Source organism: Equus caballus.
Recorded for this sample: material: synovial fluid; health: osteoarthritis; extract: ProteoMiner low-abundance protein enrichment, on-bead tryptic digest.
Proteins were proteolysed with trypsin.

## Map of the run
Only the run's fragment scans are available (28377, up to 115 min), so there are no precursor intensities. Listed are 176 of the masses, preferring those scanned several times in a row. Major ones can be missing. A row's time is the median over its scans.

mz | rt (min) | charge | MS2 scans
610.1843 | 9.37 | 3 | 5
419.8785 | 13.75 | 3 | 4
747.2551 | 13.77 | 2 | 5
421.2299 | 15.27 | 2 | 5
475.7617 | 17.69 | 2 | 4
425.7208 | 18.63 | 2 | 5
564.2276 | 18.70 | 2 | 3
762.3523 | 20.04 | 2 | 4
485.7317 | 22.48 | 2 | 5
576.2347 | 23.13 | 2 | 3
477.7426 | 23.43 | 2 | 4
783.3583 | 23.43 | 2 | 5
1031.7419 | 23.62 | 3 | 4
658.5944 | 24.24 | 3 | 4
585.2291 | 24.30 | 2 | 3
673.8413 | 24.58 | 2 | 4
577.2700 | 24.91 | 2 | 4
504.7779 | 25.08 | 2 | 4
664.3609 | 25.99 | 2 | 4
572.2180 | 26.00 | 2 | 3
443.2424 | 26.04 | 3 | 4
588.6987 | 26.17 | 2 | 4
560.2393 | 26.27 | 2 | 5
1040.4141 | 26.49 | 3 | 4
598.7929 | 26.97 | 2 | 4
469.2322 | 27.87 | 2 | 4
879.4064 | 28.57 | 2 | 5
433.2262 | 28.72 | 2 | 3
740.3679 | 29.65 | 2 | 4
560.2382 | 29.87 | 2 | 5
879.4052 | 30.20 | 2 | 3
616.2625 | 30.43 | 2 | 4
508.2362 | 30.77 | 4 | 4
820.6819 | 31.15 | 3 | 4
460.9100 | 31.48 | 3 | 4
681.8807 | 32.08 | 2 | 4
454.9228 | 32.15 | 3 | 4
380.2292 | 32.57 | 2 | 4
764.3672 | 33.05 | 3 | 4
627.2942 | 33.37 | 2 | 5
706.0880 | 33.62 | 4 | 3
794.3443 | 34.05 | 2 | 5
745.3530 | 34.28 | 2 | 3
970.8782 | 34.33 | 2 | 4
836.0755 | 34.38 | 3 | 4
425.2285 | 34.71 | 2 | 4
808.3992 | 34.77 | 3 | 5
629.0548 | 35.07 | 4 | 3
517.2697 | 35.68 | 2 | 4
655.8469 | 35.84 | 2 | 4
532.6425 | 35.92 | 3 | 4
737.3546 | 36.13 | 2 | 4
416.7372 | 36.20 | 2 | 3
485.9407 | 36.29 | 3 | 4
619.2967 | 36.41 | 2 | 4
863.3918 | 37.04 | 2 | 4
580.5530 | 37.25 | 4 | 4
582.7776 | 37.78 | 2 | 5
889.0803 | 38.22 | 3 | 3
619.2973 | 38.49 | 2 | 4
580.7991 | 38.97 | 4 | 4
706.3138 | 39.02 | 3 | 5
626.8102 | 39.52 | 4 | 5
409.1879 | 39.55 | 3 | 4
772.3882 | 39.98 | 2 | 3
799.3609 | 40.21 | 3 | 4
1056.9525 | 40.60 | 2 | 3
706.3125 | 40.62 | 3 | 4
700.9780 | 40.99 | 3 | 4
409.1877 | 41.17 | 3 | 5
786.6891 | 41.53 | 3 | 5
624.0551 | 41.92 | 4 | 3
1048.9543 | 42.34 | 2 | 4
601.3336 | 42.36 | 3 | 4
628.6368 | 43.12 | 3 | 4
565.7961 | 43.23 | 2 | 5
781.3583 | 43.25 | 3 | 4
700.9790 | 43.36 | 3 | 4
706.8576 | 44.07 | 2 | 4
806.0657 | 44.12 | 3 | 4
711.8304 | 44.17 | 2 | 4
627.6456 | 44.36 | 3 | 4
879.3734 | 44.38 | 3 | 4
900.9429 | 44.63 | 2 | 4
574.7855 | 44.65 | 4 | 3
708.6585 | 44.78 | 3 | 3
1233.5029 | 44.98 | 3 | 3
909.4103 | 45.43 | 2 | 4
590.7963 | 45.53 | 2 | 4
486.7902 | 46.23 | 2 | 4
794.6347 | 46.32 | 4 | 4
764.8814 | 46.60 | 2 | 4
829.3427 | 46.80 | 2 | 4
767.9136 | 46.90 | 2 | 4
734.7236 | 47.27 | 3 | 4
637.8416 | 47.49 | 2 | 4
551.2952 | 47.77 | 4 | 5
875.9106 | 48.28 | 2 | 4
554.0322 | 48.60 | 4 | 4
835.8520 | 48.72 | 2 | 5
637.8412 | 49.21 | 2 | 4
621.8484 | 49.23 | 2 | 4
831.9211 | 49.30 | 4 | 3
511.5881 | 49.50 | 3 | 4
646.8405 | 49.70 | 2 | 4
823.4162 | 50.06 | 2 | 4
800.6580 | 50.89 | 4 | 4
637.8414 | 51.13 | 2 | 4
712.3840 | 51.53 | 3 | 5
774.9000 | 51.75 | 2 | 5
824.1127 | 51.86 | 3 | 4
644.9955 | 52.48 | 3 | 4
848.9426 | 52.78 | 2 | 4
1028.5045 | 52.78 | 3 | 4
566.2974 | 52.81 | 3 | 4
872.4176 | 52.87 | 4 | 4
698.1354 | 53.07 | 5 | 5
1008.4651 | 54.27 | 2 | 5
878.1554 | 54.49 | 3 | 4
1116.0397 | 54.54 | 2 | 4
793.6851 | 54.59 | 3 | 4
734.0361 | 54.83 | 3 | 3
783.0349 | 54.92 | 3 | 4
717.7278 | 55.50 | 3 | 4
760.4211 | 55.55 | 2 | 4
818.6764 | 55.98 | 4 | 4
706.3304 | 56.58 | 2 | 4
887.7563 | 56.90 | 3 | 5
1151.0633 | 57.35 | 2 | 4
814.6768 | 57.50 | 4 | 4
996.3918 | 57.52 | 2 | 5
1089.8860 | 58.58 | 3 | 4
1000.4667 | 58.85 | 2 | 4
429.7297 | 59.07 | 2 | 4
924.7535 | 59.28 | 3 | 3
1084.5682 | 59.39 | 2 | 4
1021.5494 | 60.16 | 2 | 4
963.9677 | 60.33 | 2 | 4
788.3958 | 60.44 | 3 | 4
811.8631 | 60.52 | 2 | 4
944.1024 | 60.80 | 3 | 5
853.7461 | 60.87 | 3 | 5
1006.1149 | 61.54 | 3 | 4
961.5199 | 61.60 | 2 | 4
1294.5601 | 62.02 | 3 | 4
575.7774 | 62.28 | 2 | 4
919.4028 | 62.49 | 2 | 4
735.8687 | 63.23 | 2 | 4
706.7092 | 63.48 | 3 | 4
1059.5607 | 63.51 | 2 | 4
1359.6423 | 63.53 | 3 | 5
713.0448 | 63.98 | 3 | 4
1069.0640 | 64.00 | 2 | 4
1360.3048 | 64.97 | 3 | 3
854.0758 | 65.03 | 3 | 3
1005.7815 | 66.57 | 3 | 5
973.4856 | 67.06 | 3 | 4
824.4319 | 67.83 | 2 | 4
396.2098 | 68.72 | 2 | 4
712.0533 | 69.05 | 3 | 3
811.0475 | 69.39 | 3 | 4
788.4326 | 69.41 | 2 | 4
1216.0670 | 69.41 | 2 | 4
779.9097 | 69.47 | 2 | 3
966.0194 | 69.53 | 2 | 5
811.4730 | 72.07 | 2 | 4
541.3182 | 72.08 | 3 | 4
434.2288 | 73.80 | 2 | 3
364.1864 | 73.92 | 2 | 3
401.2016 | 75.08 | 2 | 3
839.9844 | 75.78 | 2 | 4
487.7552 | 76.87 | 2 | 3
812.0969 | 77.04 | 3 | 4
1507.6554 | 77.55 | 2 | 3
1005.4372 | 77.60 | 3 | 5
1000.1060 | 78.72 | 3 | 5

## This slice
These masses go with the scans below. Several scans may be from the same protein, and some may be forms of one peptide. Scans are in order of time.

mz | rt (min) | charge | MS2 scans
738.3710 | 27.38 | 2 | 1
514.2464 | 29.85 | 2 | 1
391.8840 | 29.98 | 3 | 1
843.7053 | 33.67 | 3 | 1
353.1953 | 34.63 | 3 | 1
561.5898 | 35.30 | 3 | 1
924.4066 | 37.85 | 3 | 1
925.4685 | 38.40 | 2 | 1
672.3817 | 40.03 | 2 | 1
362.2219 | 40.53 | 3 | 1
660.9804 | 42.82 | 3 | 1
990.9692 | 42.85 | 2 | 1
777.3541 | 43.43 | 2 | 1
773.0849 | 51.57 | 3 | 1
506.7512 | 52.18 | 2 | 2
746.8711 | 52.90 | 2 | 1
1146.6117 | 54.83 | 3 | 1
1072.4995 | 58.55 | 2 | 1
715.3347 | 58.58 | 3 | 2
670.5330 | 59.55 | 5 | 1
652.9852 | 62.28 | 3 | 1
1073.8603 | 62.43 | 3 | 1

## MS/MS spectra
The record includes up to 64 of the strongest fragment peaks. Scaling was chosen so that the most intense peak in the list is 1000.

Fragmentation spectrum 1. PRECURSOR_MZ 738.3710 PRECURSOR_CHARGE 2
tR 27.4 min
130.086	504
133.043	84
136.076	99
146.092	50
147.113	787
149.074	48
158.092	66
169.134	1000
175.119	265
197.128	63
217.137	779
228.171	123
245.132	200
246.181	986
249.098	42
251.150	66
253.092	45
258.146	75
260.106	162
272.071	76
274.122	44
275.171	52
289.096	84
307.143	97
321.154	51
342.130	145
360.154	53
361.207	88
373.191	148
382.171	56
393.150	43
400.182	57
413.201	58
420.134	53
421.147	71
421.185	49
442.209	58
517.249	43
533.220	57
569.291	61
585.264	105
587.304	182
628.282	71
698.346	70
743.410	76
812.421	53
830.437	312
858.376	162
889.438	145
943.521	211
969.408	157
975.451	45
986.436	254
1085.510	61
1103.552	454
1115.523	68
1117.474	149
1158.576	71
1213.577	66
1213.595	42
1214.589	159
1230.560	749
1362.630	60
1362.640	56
Assignment: LMQC(cam)LSRPEDVK - secure
Source protein: Sushi domain-containing protein (LOC106783161, F6YWC0)
Fragment annotation: y2+ = 246.18; y1+ = 147.11; a2+ = 217.14; b10+ = 1230.56; y1-NH3+ = 130.09; y9+ = 1103.55; y7+ = 830.44; y8+ = 943.52; b2+ = 245.13; y5+ = 587.30; int(MQ) = 260.11; y10-NH3+ = 1214.59; b3+ = 373.19; int(PED) = 342.13; b7+ = 889.44; y2-H2O+ = 228.17; y3+ = 361.21; int(QC(cam)) = 289.10; imm C(cam) = 133.04; y6+ = 743.41; y5-H2O+ = 569.29; b4+ = 533.22; y11+ = 1362.64; int(MQC(cam)) = 420.13; y7-H2O+ = 812.42; int(C(cam)L) = 274.12; y10-H2O+ = 1213.60

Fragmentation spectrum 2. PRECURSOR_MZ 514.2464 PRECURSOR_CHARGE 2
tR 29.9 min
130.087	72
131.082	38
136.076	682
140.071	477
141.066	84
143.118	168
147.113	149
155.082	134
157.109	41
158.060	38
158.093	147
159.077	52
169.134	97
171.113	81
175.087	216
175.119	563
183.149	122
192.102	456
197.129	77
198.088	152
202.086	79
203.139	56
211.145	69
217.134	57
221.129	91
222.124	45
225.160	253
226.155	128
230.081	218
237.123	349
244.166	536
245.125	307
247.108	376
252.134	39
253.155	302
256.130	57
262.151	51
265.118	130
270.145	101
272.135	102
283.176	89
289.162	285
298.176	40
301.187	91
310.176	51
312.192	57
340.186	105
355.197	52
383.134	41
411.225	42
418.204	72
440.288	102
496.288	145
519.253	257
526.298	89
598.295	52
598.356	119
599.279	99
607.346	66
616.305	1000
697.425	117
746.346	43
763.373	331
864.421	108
Assignment: YTFPTENR - secure
Source protein: Guanine deaminase (GDA, A0A9L0RZV4)
Fragment annotation: y5+ = 616.31; imm Y = 136.08; y1+ = 175.12; b2-H2O+ = 247.11; a2+ = 237.12; y6+ = 763.37; y2+ = 289.16; y4+ = 519.25; y1-NH3+ = 158.09; b2+ = 265.12; y7+ = 864.42; y2-NH3+ = 272.14; y5-NH3+ = 599.28; y3+ = 418.20; y5-H2O+ = 598.30; y6-NH3+ = 746.35; y1-H2O+ = 157.11

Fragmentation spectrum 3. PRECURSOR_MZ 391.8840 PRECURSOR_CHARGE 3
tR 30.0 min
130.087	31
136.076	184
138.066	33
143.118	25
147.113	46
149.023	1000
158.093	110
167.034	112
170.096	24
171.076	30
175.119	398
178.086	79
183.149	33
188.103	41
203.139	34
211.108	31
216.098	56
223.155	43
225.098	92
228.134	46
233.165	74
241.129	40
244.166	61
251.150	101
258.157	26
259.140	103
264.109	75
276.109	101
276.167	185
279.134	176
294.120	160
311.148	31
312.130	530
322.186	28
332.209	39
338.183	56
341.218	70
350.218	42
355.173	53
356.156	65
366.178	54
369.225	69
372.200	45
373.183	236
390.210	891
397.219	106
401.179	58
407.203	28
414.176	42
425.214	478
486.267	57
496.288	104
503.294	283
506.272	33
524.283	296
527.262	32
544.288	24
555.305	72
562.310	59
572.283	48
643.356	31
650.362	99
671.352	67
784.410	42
Assignment: SSHLVFINTR - secure
Source protein: Collectin-12 (COLEC12, A0A9L0TQZ5)
Fragment annotation: y3+ = 390.21; b3+ = 312.13; b4+ = 425.21; y1+ = 175.12; b5+ = 524.28; y4+ = 503.29; y3-NH3+ = 373.18; y2+ = 276.17; b3-H2O+ = 294.12; y1-NH3+ = 158.09; a4+ = 397.22; a5+ = 496.29; y2-NH3+ = 259.14; int(HL) = 251.15; y5+ = 650.36; int(SH) = 225.10; b6+ = 671.35; y4-NH3+ = 486.27; int(SHL) = 338.18; int(NT) = 216.10; int(IN) = 228.13; y3-H2O+ = 372.20; int(HL-CO) = 223.16; int(HLV) = 350.22; int(NT-CO) = 188.10; b5-H2O+ = 506.27; a6+ = 643.36; b4-H2O+ = 407.20; y2-H2O+ = 258.16

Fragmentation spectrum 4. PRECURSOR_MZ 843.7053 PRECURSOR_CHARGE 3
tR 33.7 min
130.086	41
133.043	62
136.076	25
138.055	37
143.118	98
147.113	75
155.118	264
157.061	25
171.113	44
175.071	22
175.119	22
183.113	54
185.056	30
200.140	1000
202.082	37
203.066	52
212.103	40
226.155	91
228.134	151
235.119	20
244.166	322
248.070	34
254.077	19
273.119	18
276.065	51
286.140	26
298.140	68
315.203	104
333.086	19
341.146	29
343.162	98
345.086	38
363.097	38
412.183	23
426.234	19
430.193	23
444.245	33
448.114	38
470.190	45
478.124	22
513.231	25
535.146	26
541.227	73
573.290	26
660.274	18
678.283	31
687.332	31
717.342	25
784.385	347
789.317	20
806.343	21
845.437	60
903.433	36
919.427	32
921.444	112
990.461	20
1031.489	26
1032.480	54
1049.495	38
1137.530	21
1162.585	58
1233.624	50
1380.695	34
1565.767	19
Assignment: (cam)-GIDSC(cam)DGDSGGAFAIQHPNEEAPK - favoured
Source protein: Complement C1s subcomponent (C1S, A0A9L0SXE9), if the peptide is right
Fragment annotation: a2+ = 200.14; y7+ = 784.39; y2+ = 244.17; b2+ = 228.13; y8+ = 921.44; y3+ = 315.20; b3+ = 343.16; y2-H2O+ = 226.16; y1+ = 147.11; int(PNEEA) = 541.23; int(EAP) = 298.14; imm C(cam) = 133.04; y10+ = 1162.59; y9-NH3+ = 1032.48; int(DS) = 203.07; int(C(cam)D) = 276.07; y11+ = 1233.62; int(PNEE) = 470.19; y1-NH3+ = 130.09; int(PN) = 212.10; int(DSC(cam)) = 363.10; y9+ = 1049.50; int(DSC(cam)-H2O) = 345.09; int(C(cam)DGD) = 448.11; int(SGG) = 202.08; y8-H2O+ = 903.43; y12+ = 1380.70; int(SC(cam)) = 248.07; y4+ = 444.25; y6+ = 687.33; int(DS-H2O) = 185.06; int(PNE) = 341.15; y5+ = 573.29; y9-H2O+ = 1031.49; b4+ = 430.19; b4-H2O+ = 412.18; int(DS-CO) = 175.07; int(DSC(cam)D) = 478.12; int(HP) = 235.12; y4-H2O+ = 426.23; y15+ = 1565.77; int(C(cam)DG) = 333.09; int(SGGA) = 273.12

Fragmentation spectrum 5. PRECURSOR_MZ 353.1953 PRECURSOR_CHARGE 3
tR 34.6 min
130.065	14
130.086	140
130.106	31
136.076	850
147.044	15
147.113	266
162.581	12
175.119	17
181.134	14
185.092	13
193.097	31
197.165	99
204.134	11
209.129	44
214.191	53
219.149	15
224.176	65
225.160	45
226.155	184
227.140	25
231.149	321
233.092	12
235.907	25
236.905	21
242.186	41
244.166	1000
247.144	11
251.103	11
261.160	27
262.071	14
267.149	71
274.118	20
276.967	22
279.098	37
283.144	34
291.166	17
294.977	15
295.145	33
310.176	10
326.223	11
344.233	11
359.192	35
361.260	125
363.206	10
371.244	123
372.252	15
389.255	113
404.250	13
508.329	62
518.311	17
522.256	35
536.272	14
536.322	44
Assignment: KIFFYDPK - secure
Source protein: Paraoxonase (PON1, A0A9L0T0M3)
Fragment annotation: y2+ = 244.17; imm Y = 136.08; y1+ = 147.11; y2-H2O+ = 226.16; y1-NH3+ = 130.09; a3+ = 361.26; b3-H2O+ = 371.24; b3+ = 389.26; int(FF-CO) = 267.15; b2-H2O+ = 224.18; a4+ = 508.33; a2+ = 214.19; b2-NH3+ = 225.16; b4+ = 536.32; b2+ = 242.19; int(YD) = 279.10; y3+ = 359.19; y4+ = 522.26; int(FF) = 295.15; int(IF) = 261.16; y2-NH3+ = 227.14; b4-H2O+ = 518.31; int(YD-CO) = 251.10

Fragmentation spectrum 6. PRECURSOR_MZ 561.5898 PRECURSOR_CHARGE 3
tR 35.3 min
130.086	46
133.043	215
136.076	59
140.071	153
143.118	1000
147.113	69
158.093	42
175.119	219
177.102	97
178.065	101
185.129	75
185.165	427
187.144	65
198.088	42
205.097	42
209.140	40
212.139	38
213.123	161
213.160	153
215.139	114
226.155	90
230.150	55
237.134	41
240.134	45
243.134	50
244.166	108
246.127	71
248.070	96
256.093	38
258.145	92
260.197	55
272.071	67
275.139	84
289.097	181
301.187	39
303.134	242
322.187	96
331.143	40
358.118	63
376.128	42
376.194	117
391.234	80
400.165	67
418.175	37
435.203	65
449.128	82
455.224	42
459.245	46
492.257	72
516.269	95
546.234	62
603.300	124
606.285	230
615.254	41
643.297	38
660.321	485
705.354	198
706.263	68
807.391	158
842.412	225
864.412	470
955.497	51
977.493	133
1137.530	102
Assignment: none found

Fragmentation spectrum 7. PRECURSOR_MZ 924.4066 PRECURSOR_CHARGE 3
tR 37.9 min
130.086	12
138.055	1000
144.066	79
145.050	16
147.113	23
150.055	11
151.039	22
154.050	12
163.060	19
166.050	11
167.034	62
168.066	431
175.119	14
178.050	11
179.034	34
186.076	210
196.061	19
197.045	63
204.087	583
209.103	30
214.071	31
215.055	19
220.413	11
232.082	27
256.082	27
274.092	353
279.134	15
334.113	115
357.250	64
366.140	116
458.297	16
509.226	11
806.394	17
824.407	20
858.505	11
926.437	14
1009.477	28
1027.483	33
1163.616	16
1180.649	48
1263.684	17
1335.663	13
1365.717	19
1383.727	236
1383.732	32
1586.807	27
Assignment: HANWTLTPLK, glycosylated (about 1590 Da of glycan, composition uncertain), taking the precursor as the M+1 isotope peak - probable
Source protein: Paraoxonase (PON1, A0A9L0T0M3)
Fragment annotation: HexNAc fragment oxonium = 138.06; HexNAc oxonium = 204.09; HexNAc-2H2O oxonium = 168.07; NeuAc-H2O oxonium = 274.09; Y1+ = 1383.73; HexNAc-H2O oxonium = 186.08; HexHexNAc oxonium = 366.14; HexNAc fragment oxonium = 144.07; y3+ = 357.25; Y0+ = 1180.65; b2+ = 209.10; Y2+ = 1586.81; y1+ = 147.11; b7+ = 824.41; b7-H2O+ = 806.39; y4+ = 458.30; y1-NH3+ = 130.09; b4+ = 509.23; y7+ = 858.51

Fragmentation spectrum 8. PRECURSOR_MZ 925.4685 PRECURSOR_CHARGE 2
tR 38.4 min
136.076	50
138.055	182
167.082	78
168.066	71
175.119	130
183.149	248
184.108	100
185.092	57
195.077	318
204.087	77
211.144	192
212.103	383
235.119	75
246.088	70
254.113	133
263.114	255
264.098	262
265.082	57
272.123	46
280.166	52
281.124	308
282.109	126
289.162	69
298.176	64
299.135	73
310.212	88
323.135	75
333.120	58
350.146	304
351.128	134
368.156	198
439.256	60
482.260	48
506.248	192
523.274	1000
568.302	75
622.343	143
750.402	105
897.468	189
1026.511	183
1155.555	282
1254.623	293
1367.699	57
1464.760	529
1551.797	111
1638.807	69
Assignment: NPSSPIVEEFQVPHNR - secure
Source protein: Complement C1s subcomponent (C1S, A0A9L0SXE9)
Fragment annotation: y4+ = 523.27; y12+ = 1464.76; b2+ = 212.10; b2-NH3+ = 195.08; b3-H2O+ = 281.12; y10+ = 1254.62; y9+ = 1155.56; int(PI-CO) = 183.15; b4-H2O+ = 368.16; int(PI) = 211.14; y4-NH3+ = 506.25; y7+ = 897.47; y8+ = 1026.51; y5+ = 622.34; int(PSS-H2O) = 254.11; y1+ = 175.12; b3-NH3+ = 282.11; y13+ = 1551.80; y6+ = 750.40; a2+ = 184.11; int(PIV) = 310.21; int(PS-H2O) = 167.08; int(PH) = 235.12; int(PIVEE) = 568.30; b3+ = 299.14; y2+ = 289.16; int(SPI) = 298.18; int(PIVE) = 439.26; int(PS) = 185.09; y11+ = 1367.70; int(SPI-H2O) = 280.17; int(PSSPI) = 482.26; int(PSS) = 272.12

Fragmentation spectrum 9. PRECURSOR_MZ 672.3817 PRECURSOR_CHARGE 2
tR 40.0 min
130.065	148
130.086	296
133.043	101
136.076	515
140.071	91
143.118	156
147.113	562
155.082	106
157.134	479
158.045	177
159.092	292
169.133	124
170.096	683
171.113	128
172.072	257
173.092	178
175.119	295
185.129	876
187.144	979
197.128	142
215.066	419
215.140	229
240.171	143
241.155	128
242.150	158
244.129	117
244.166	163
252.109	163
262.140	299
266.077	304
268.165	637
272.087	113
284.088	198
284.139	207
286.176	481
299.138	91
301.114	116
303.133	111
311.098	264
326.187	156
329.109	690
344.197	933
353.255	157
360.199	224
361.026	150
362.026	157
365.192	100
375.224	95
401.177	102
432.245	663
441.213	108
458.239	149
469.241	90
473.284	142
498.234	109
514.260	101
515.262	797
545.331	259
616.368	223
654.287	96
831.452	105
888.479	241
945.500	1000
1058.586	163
Assignment: LATLGGSQALGLDK - secure
Source protein: Guanine deaminase (GDA, A0A9L0RZV4)
Fragment annotation: y10+ = 945.50; b2+ = 185.13; y4+ = 432.25; b3-H2O+ = 268.17; y1+ = 147.11; b3+ = 286.18; a2+ = 157.13; y2+ = 262.14; y1-NH3+ = 130.09; y5+ = 545.33; y9+ = 888.48; y6+ = 616.37; y11+ = 1058.59; int(ALG) = 242.15; y2-H2O+ = 244.13; y8+ = 831.45; y3+ = 375.22

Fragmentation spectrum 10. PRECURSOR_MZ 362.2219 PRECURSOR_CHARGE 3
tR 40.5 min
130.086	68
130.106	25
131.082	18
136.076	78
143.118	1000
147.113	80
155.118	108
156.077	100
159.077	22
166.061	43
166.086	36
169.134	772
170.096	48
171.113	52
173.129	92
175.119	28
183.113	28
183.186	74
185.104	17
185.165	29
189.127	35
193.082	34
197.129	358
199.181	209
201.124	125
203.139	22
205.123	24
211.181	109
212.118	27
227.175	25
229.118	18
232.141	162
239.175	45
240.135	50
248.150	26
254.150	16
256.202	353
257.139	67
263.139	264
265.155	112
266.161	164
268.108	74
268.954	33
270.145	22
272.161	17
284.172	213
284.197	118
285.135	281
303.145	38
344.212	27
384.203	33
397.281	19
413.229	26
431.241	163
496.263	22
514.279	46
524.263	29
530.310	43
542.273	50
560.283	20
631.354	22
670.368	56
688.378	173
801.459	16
Assignment: (cam)-LLIGTVFHK - probable
Source protein: Paraoxonase (PON1, A0A9L0T0M3)
Fragment annotation: a1+ = 143.12; a2+ = 256.20; y2+ = 284.17; y6+ = 688.38; y2-H2O+ = 266.16; y3+ = 431.24; b2+ = 284.20; y1+ = 147.11; y1-NH3+ = 130.09; y6-H2O+ = 670.37; b1+ = 171.11; y4+ = 530.31; int(VFH) = 384.20; y3-H2O+ = 413.23; y5+ = 631.35; b3+ = 397.28; int(IGT) = 272.16; int(IGT-H2O) = 254.15; y7+ = 801.46

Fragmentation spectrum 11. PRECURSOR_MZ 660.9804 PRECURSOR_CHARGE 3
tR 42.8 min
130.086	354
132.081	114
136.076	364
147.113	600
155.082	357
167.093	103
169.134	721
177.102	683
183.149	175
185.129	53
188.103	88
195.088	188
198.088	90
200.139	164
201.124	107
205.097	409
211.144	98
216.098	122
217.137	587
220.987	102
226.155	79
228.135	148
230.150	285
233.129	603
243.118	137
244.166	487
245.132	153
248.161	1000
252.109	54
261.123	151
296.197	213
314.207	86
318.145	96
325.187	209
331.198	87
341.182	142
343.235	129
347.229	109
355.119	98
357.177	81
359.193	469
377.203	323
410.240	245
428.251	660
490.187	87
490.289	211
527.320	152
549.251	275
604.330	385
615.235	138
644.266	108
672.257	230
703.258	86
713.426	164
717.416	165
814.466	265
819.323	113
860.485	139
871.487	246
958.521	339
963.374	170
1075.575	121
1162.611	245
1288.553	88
Assignment: FGPYC(cam)GHGFSGPLNIETK - secure
Source protein: Complement C1s subcomponent (C1S, A0A9L0SXE9)
Fragment annotation: y2+ = 248.16; a2+ = 177.10; int(PY-CO) = 233.13; y1+ = 147.11; y3-H2O+ = 359.19; b2+ = 205.10; y5+ = 604.33; imm Y = 136.08; int(GP) = 155.08; y1-NH3+ = 130.09; y9+ = 958.52; y3+ = 377.20; y2-H2O+ = 230.15; y7+ = 814.47; y8+ = 871.49; y11+ = 1162.61; int(PYC(cam)GHG) = 672.26; y4+ = 490.29; int(PLN) = 325.19; int(GH) = 195.09; int(PL-CO) = 183.15; y6+ = 717.42; int(LN-CO) = 200.14; int(PY) = 261.12; int(LN) = 228.14; int(PYC(cam)GH) = 615.24; b7+ = 819.32; int(GH-CO) = 167.09; int(C(cam)GH) = 355.12; int(PL) = 211.14; int(GPY) = 318.15; int(NIE) = 357.18; int(GHG) = 252.11

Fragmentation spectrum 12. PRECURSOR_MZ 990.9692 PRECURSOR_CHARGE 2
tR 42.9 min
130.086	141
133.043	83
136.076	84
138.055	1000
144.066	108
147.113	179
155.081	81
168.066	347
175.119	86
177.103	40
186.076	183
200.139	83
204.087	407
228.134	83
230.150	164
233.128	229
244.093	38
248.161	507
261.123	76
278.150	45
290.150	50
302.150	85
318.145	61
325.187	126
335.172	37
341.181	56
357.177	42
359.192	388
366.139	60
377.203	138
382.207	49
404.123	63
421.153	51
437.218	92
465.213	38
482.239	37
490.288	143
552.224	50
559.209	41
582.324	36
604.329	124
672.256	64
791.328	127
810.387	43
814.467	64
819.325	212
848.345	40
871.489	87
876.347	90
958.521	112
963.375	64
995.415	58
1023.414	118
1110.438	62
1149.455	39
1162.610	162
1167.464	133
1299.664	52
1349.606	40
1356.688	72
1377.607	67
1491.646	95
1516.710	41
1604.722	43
The same neutral mass as scan 11, in a different charge state and at about the same time. Shared peaks include scan 11's y2+, y3+, y4+, y5+, y7+, y8+, y9+ and y11+.
Assignment: FGPYC(cam)GHGFSGPLNIETK - secure
Source protein: Complement C1s subcomponent (C1S, A0A9L0SXE9)
Fragment annotation: y2+ = 248.16; y3-H2O+ = 359.19; int(PY-CO) = 233.13; b7+ = 819.33; y1+ = 147.11; y2-H2O+ = 230.15; y11+ = 1162.61; y4+ = 490.29; y1-NH3+ = 130.09; y3+ = 377.20; b11+ = 1167.46; a7+ = 791.33; int(PLN) = 325.19; y5+ = 604.33; b9+ = 1023.41; y9+ = 958.52; b14+ = 1491.65; a4+ = 437.22; b8+ = 876.35; y8+ = 871.49; b3+ = 302.15; imm Y = 136.08; imm C(cam) = 133.04; int(LN) = 228.13; int(LN-CO) = 200.14; int(GP) = 155.08; int(PY) = 261.12; y13+ = 1356.69; b13+ = 1377.61; int(PYC(cam)GHG) = 672.26; y7+ = 814.47; b10+ = 1110.44; int(GPY) = 318.15; a9+ = 995.42; y12+ = 1299.66; int(PYC(cam)) = 421.15; int(GPLN) = 382.21; b15+ = 1604.72; int(NIE) = 357.18; y14+ = 1516.71; a13+ = 1349.61; a2+ = 177.10; a8+ = 848.35; b11-H2O+ = 1149.46; b4+ = 465.21

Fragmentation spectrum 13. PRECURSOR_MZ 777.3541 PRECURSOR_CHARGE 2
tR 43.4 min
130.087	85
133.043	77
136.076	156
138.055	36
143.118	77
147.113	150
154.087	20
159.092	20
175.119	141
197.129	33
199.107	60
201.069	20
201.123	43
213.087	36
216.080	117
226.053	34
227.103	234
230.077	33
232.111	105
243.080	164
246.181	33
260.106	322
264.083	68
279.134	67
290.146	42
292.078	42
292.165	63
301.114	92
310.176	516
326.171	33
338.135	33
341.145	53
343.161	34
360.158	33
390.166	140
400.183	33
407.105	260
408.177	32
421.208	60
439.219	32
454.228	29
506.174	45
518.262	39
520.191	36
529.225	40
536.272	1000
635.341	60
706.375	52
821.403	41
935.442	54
Assignment: VC(cam)MDLNDAVPEYK - secure
Source protein: Guanine deaminase (GDA, A0A9L0RZV4)
Fragment annotation: y4+ = 536.27; y2+ = 310.18; b2+ = 260.11; int(C(cam)MD) = 407.11; int(PE) = 227.10; imm Y = 136.08; y1+ = 147.11; int(PEY) = 390.17; a2+ = 232.11; int(NDA) = 301.11; y1-NH3+ = 130.09; imm C(cam) = 133.04; int(C(cam)M-CO) = 264.08; y2-H2O+ = 292.17; y5+ = 635.34; int(PE-CO) = 199.11; y3-H2O+ = 421.21; y8+ = 935.44; y6+ = 706.38; b4+ = 506.17; int(C(cam)M) = 292.08; y7+ = 821.40; y4-H2O+ = 518.26; int(C(cam)MDL) = 520.19; int(DLN) = 343.16; int(VP) = 197.13; int(ND) = 230.08; int(NDAV) = 400.18; int(VPE) = 326.17; int(MDL) = 360.16; y3+ = 439.22

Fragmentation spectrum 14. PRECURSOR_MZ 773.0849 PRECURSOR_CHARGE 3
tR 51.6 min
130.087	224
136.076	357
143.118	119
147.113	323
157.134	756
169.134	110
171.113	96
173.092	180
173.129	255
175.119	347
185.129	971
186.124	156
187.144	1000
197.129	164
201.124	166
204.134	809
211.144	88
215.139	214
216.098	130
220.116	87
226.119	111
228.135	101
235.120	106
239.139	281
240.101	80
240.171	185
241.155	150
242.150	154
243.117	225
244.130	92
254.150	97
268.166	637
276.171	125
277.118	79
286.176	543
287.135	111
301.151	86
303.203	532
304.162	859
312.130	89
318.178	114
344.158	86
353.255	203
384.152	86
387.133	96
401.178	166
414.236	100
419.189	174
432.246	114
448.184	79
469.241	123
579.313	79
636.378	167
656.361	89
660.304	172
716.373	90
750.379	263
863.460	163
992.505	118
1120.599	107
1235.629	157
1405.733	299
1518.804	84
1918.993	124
Relative to scan 9, the neutral mass is about 973.48 Da heavier. The peaks in common include scan 9's b2+, b3+ and y1+. Shifted by that mass: that scan's y2+ to 1235.63 (y11+ here), y4+ to 1405.73 (y13+ here), y5+ to 1518.80 (y14+ here), y10+ to 1918.99 (y19+ here).
Assignment: LATLGGSQALGLDKEIGNFEVGK - secure
Source protein: Guanine deaminase (GDA, A0A9L0RZV4)
Fragment annotation: int(TL-CO) = 187.14; b2+ = 185.13; y2+ = 204.13; a2+ = 157.13; b3-H2O+ = 268.17; b3+ = 286.18; y3+ = 303.20; y1+ = 147.11; y13+ = 1405.73; y7+ = 750.38; y1-NH3+ = 130.09; int(TL) = 215.14; int(AT) = 173.09; int(TL-H2O) = 197.13; y8+ = 863.46; y11+ = 1235.63; y2-H2O+ = 186.12; int(ALG) = 242.15; int(SQ) = 216.10; y19+ = 1918.99; int(LG-CO) = 143.12; y9+ = 992.51; y4+ = 432.25; int(SQA) = 287.14; y10+ = 1120.60; int(LGG) = 228.14; y4-H2O+ = 414.24; int(LG) = 171.11; int(DK) = 244.13; int(GSQA) = 344.16; y14+ = 1518.80; y5+ = 579.31; int(FE) = 277.12; int(GNFE) = 448.18

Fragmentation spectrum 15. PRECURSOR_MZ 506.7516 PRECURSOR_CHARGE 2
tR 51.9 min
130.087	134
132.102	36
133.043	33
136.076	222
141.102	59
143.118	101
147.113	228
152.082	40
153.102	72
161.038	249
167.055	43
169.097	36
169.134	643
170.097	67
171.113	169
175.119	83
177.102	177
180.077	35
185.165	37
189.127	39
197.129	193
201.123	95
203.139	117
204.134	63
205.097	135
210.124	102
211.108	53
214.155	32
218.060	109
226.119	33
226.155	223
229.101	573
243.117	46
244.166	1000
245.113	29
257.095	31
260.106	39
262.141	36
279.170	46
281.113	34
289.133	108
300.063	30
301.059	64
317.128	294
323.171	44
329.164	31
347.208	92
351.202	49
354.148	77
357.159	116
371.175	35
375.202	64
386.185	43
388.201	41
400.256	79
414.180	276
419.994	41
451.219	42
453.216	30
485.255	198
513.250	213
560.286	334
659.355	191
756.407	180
Assignment: C(pyrocam)IPVC(cam)GVPK - favoured
Source protein: Complement C1s subcomponent (C1S, A0A9L0SXE9), if the peptide is right
Fragment annotation: y2+ = 244.17; a2+ = 229.10; y5+ = 560.29; int(VC(cam)G) = 317.13; int(PVC(cam)G) = 414.18; y1+ = 147.11; y2-H2O+ = 226.16; int(PVC(cam)GV) = 513.25; y6+ = 659.36; y7+ = 756.41; y1-NH3+ = 130.09; int(PVC(cam)) = 357.16; y4+ = 400.26; b3+ = 354.15; imm C(cam) = 133.04; b2+ = 257.10; b4+ = 453.22

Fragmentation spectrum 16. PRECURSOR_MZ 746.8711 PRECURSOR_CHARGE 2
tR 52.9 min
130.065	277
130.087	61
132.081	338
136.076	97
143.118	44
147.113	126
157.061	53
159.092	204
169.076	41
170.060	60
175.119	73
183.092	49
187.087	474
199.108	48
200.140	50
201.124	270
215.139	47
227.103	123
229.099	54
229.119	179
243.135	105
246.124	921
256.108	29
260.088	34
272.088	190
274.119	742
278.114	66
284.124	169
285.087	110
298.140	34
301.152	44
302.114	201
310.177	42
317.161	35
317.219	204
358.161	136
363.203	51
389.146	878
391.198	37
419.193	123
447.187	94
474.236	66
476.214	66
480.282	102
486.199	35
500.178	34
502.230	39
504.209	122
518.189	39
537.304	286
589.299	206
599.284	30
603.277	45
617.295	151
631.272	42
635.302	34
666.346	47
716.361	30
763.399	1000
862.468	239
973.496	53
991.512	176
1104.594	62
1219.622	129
Assignment: SWDIEVPEGYGIK - secure
Source protein: Complement C1s subcomponent (C1S, A0A9L0SXE9)
Fragment annotation: y7+ = 763.40; a2+ = 246.12; b3+ = 389.15; b2+ = 274.12; y5+ = 537.30; int(DI-CO) = 201.12; y8+ = 862.47; imm W = 159.09; y3+ = 317.22; int(WD) = 302.11; int(DI) = 229.12; y9+ = 991.51; int(PEG) = 284.12; int(PEGYGI) = 617.30; int(DIE) = 358.16; y11+ = 1219.62; y1+ = 147.11; int(PE) = 227.10; int(PEGYG) = 504.21; int(IE) = 243.14; y4+ = 480.28; imm Y = 136.08; int(PEGY) = 447.19; a4+ = 474.24; int(GYG) = 278.11; y10+ = 1104.59; y1-NH3+ = 130.09; y9-H2O+ = 973.50; int(PE-CO) = 199.11; y6+ = 666.35; int(IE-CO) = 215.14; a5+ = 603.28; b5+ = 631.27; b4+ = 502.23; int(GYGI) = 391.20; b2-H2O+ = 256.11

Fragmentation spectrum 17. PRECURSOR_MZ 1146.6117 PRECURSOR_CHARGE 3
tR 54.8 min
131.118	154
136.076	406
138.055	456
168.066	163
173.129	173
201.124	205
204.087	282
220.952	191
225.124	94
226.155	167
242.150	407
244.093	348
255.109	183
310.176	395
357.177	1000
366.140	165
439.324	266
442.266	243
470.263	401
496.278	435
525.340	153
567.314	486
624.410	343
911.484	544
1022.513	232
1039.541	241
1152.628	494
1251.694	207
Assignment: IQDILSEEPKVTVVYAENGTVLQGSTVASVYK - probable
Source protein: Paraoxonase (PON1, A0A9L0T0M3)
Fragment annotation: b3+ = 357.18; y9+ = 911.48; y11+ = 1152.63; y5+ = 567.31; y4+ = 496.28; b2+ = 242.15; imm Y = 136.08; b4+ = 470.26; y2+ = 310.18; int(QD) = 244.09; int(PKVTVV) = 624.41; a4+ = 442.27; y10+ = 1039.54; y10-NH3+ = 1022.51; y12+ = 1251.69; int(LS) = 201.12; int(LS-CO) = 173.13; int(PK) = 226.16; int(PKVTV) = 525.34; b2-NH3+ = 225.12

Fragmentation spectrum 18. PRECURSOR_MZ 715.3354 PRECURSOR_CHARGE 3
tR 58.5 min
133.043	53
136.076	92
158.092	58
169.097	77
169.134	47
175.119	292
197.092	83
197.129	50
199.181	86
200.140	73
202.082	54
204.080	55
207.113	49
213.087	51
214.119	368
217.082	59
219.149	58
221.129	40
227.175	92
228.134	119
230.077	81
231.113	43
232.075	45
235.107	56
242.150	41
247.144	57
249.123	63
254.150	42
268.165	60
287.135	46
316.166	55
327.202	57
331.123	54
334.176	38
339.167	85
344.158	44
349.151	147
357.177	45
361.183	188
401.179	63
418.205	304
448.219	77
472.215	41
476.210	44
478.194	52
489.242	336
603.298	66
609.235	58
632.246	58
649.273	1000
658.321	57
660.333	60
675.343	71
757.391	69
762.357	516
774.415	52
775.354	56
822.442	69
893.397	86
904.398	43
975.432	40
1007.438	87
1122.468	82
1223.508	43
Assignment: VNINSFVFTDNMIC(cam)AGGER - secure
Source protein: Complement C1s subcomponent (C1S, A0A9L0SXE9)
Fragment annotation: y6+ = 649.27; y7+ = 762.36; b2+ = 214.12; y5+ = 489.24; y4+ = 418.21; y1+ = 175.12; y3+ = 361.18; int(NSF) = 349.15; int(NI) = 228.13; y9+ = 1007.44; y8+ = 893.40; b2-NH3+ = 197.09; y10+ = 1122.47; int(DN) = 230.08; int(NSFV) = 448.22; int(NI-CO) = 200.14; b6+ = 675.34; b7-NH3+ = 757.39; y4-NH3+ = 401.18; int(FT) = 249.12; int(TD) = 217.08; y1-NH3+ = 158.09; int(FV-CO) = 219.15; y6-NH3+ = 632.25; int(FV) = 247.14; b3+ = 327.20; b6-NH3+ = 658.32; int(SF) = 235.11; int(SFV-H2O) = 316.17; int(C(cam)A-CO) = 204.08; int(TDN) = 331.12; int(NS) = 202.08; imm C(cam) = 133.04; int(FTDN) = 478.19; b7+ = 774.42; int(SF-CO) = 207.11; y2-NH3+ = 287.14; int(C(cam)A) = 232.08; y3-NH3+ = 344.16; int(FT-H2O) = 231.11; y11+ = 1223.51; y5-NH3+ = 472.22; int(FT-CO) = 221.13; int(SFV) = 334.18

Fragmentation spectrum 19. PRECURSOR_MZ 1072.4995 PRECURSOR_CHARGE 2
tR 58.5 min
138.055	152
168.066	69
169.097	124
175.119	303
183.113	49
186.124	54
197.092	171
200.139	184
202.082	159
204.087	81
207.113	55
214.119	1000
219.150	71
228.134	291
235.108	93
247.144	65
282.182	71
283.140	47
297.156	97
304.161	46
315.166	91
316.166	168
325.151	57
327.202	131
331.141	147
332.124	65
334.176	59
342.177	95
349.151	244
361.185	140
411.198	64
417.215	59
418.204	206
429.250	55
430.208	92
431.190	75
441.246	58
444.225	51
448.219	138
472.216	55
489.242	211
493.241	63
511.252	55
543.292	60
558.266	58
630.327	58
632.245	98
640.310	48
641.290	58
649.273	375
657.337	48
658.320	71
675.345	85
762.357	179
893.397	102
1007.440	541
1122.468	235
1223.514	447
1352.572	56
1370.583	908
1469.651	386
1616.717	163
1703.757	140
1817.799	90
The same neutral mass as scan 18, in a different charge state and at about the same time. The peaks in common include scan 18's y4+, y5+, y6+, y7+, y8+, y9+, y10+ and y11+.
Assignment: VNINSFVFTDNMIC(cam)AGGER - secure
Source protein: Complement C1s subcomponent (C1S, A0A9L0SXE9)
Fragment annotation: b2+ = 214.12; y12+ = 1370.58; y9+ = 1007.44; y11+ = 1223.51; y13+ = 1469.65; y6+ = 649.27; y1+ = 175.12; int(NI) = 228.13; int(NSF) = 349.15; y10+ = 1122.47; y5+ = 489.24; y4+ = 418.20; int(NI-CO) = 200.14; y7+ = 762.36; b2-NH3+ = 197.09; int(SFV-H2O) = 316.17; y14+ = 1616.72; int(NS) = 202.08; int(NSF-H2O) = 331.14; y3+ = 361.19; y15+ = 1703.76; int(NSFV) = 448.22; b3+ = 327.20; y8+ = 893.40; y6-NH3+ = 632.25; int(INS-H2O) = 297.16; int(NIN) = 342.18; int(SF) = 235.11; int(INS) = 315.17; y16+ = 1817.80; b6+ = 675.35; b6-NH3+ = 658.32; int(FV-CO) = 219.15; int(FV) = 247.14; int(SFV) = 334.18; b4+ = 441.25; y12-H2O+ = 1352.57; int(SF-CO) = 207.11; y5-NH3+ = 472.22; b5-NH3+ = 511.25; a2+ = 186.12; b6-H2O+ = 657.34; y2+ = 304.16

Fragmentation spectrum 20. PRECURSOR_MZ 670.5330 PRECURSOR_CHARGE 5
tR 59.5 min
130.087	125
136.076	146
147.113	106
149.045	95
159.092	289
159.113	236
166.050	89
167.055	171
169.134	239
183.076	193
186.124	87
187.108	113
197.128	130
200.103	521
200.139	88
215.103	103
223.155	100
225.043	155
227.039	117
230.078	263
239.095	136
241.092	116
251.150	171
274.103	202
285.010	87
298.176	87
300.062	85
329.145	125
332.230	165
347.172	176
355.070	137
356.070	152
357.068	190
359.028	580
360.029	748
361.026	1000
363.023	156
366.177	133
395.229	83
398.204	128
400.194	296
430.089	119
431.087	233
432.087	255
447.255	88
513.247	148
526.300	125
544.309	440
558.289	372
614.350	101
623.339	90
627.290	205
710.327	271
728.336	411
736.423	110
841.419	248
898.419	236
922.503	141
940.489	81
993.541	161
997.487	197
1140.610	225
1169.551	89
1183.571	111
Assignment: HLDFNTLVDNISVDPVTGDLWVGC(cam)HPN(deam)GKK - secure
Source protein: Paraoxonase (PON1, A0A9L0T0M3)
Fragment annotation: y5+ = 544.31; b6+ = 728.34; imm W = 159.09; b6-H2O+ = 710.33; b7+ = 841.42; y8+ = 898.42; b5+ = 627.29; int(TGD) = 274.10; y9+ = 997.49; b2+ = 251.15; y3+ = 332.23; b4+ = 513.25; b3+ = 366.18; int(PN(deam)GK) = 398.20; int(VDN) = 329.15; y1-NH3+ = 130.09; y10+ = 1183.57; y1+ = 147.11; a2+ = 223.16; b10+ = 1169.55; y4+ = 447.26; int(PVT) = 298.18; b8+ = 940.49

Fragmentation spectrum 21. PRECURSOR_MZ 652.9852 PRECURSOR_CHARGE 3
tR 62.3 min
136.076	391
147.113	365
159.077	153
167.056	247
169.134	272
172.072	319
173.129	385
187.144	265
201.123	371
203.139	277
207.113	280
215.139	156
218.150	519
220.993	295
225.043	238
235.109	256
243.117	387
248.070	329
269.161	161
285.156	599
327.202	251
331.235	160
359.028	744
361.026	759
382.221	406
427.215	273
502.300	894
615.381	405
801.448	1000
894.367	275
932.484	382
Assignment: FSLSC(cam)SETLMGELGNIAK - probable
Source protein: Guanine deaminase (GDA, A0A9L0RZV4)
Fragment annotation: y8+ = 801.45; y5+ = 502.30; int(LGN) = 285.16; y2+ = 218.15; y6+ = 615.38; y9+ = 932.48; y2-NH3+ = 201.12; y1+ = 147.11; int(SC(cam)) = 248.07; int(GN) = 172.07; a2+ = 207.11; b8-H2O+ = 894.37; int(TL-CO) = 187.14; b2+ = 235.11; y3+ = 331.24; int(TL) = 215.14

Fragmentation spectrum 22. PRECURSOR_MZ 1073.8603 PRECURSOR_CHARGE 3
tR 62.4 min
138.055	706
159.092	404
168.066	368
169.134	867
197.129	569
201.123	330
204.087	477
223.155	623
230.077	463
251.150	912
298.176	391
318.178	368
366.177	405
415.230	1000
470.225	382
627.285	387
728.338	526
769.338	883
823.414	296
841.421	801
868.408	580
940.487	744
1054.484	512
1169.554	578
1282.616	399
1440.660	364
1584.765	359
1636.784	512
Against scan 20, the neutral mass is about 129.07 Da lighter. Shared peaks include that scan's b2+, b3+, b5+, b6+, b7+, b8+ and b10+. Shifted by that mass: that scan's y4+ to 318.18 (y3+ here), y5+ to 415.23 (y4+ here), y8+ to 769.34 (y7+ here), y9+ to 868.41 (y8+ here), y10+ to 1054.48 (y9+ here).
Assignment: HLDFNTLVDNISVDPVTGDLWVGC(cam)HPNGK - secure
Source protein: Paraoxonase (PON1, A0A9L0T0M3)
Fragment annotation: y4+ = 415.23; b2+ = 251.15; y7+ = 769.34; int(PV-CO) = 169.13; b7+ = 841.42; b8+ = 940.49; a2+ = 223.16; y8+ = 868.41; b10+ = 1169.55; int(PV) = 197.13; b6+ = 728.34; y15+ = 1636.78; y9+ = 1054.48; int(DN) = 230.08; b3+ = 366.18; imm W = 159.09; int(PVT) = 298.18; b5+ = 627.29; int(PVTGD) = 470.23; y3+ = 318.18; y13+ = 1440.66; int(IS) = 201.12; b7-H2O+ = 823.41

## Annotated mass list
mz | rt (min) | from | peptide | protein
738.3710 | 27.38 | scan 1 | LMQC(cam)LSRPEDVK | Sushi domain-containing protein (F6YWC0)
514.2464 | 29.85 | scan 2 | YTFPTENR | GDA
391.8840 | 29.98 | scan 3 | SSHLVFINTR | COLEC12
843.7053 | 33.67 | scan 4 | (cam)-GIDSC(cam)DGDSGGAFAIQHPNEEAPK (uncertain) | C1S, if the peptide is right
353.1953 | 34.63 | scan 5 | KIFFYDPK | PON1
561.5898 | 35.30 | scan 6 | unlabelled | -
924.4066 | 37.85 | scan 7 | HANWTLTPLK plus an N-glycan near 1590 Da; its composition is open, taking the precursor as the M+1 isotope peak | PON1
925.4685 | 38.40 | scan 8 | NPSSPIVEEFQVPHNR | C1S
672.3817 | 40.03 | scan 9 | LATLGGSQALGLDK | GDA
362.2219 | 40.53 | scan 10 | (cam)-LLIGTVFHK | PON1
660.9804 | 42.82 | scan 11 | FGPYC(cam)GHGFSGPLNIETK | C1S
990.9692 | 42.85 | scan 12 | FGPYC(cam)GHGFSGPLNIETK | C1S
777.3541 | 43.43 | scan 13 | VC(cam)MDLNDAVPEYK | GDA
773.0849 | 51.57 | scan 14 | LATLGGSQALGLDKEIGNFEVGK | GDA
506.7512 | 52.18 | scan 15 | C(pyrocam)IPVC(cam)GVPK (uncertain) | C1S, if the peptide is right
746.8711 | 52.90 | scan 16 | SWDIEVPEGYGIK | C1S
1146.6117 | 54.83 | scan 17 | IQDILSEEPKVTVVYAENGTVLQGSTVASVYK | PON1
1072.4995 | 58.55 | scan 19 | VNINSFVFTDNMIC(cam)AGGER | C1S
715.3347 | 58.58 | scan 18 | VNINSFVFTDNMIC(cam)AGGER | C1S
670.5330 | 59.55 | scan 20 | HLDFNTLVDNISVDPVTGDLWVGC(cam)HPN(deam)GKK | PON1
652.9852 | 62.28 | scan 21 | FSLSC(cam)SETLMGELGNIAK | GDA
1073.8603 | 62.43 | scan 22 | HLDFNTLVDNISVDPVTGDLWVGC(cam)HPNGK | PON1

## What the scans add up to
- Scans 2, 9, 13, 14 and 21: 5 peptides of Guanine deaminase (GDA, A0A9L0RZV4). These scans cover residues 106-113, 169-181, 214-231 and 382-404 of its 465 residues.
- Scans 5, 7, 10, 17, 20 and 22: 6 peptides of Paraoxonase (PON1, A0A9L0T0M3). These scans cover residues 251-297, 307-338 and 341-349 of its 355 residues.
- Scans 8, 11, 12, 16, 18 and 19: 4 peptides of Complement C1s subcomponent (C1S, A0A9L0SXE9). These scans cover residues 60-72, 111-126, 268-285 and 626-644 of its 710 residues. Scans 4 and 15 may belong here too.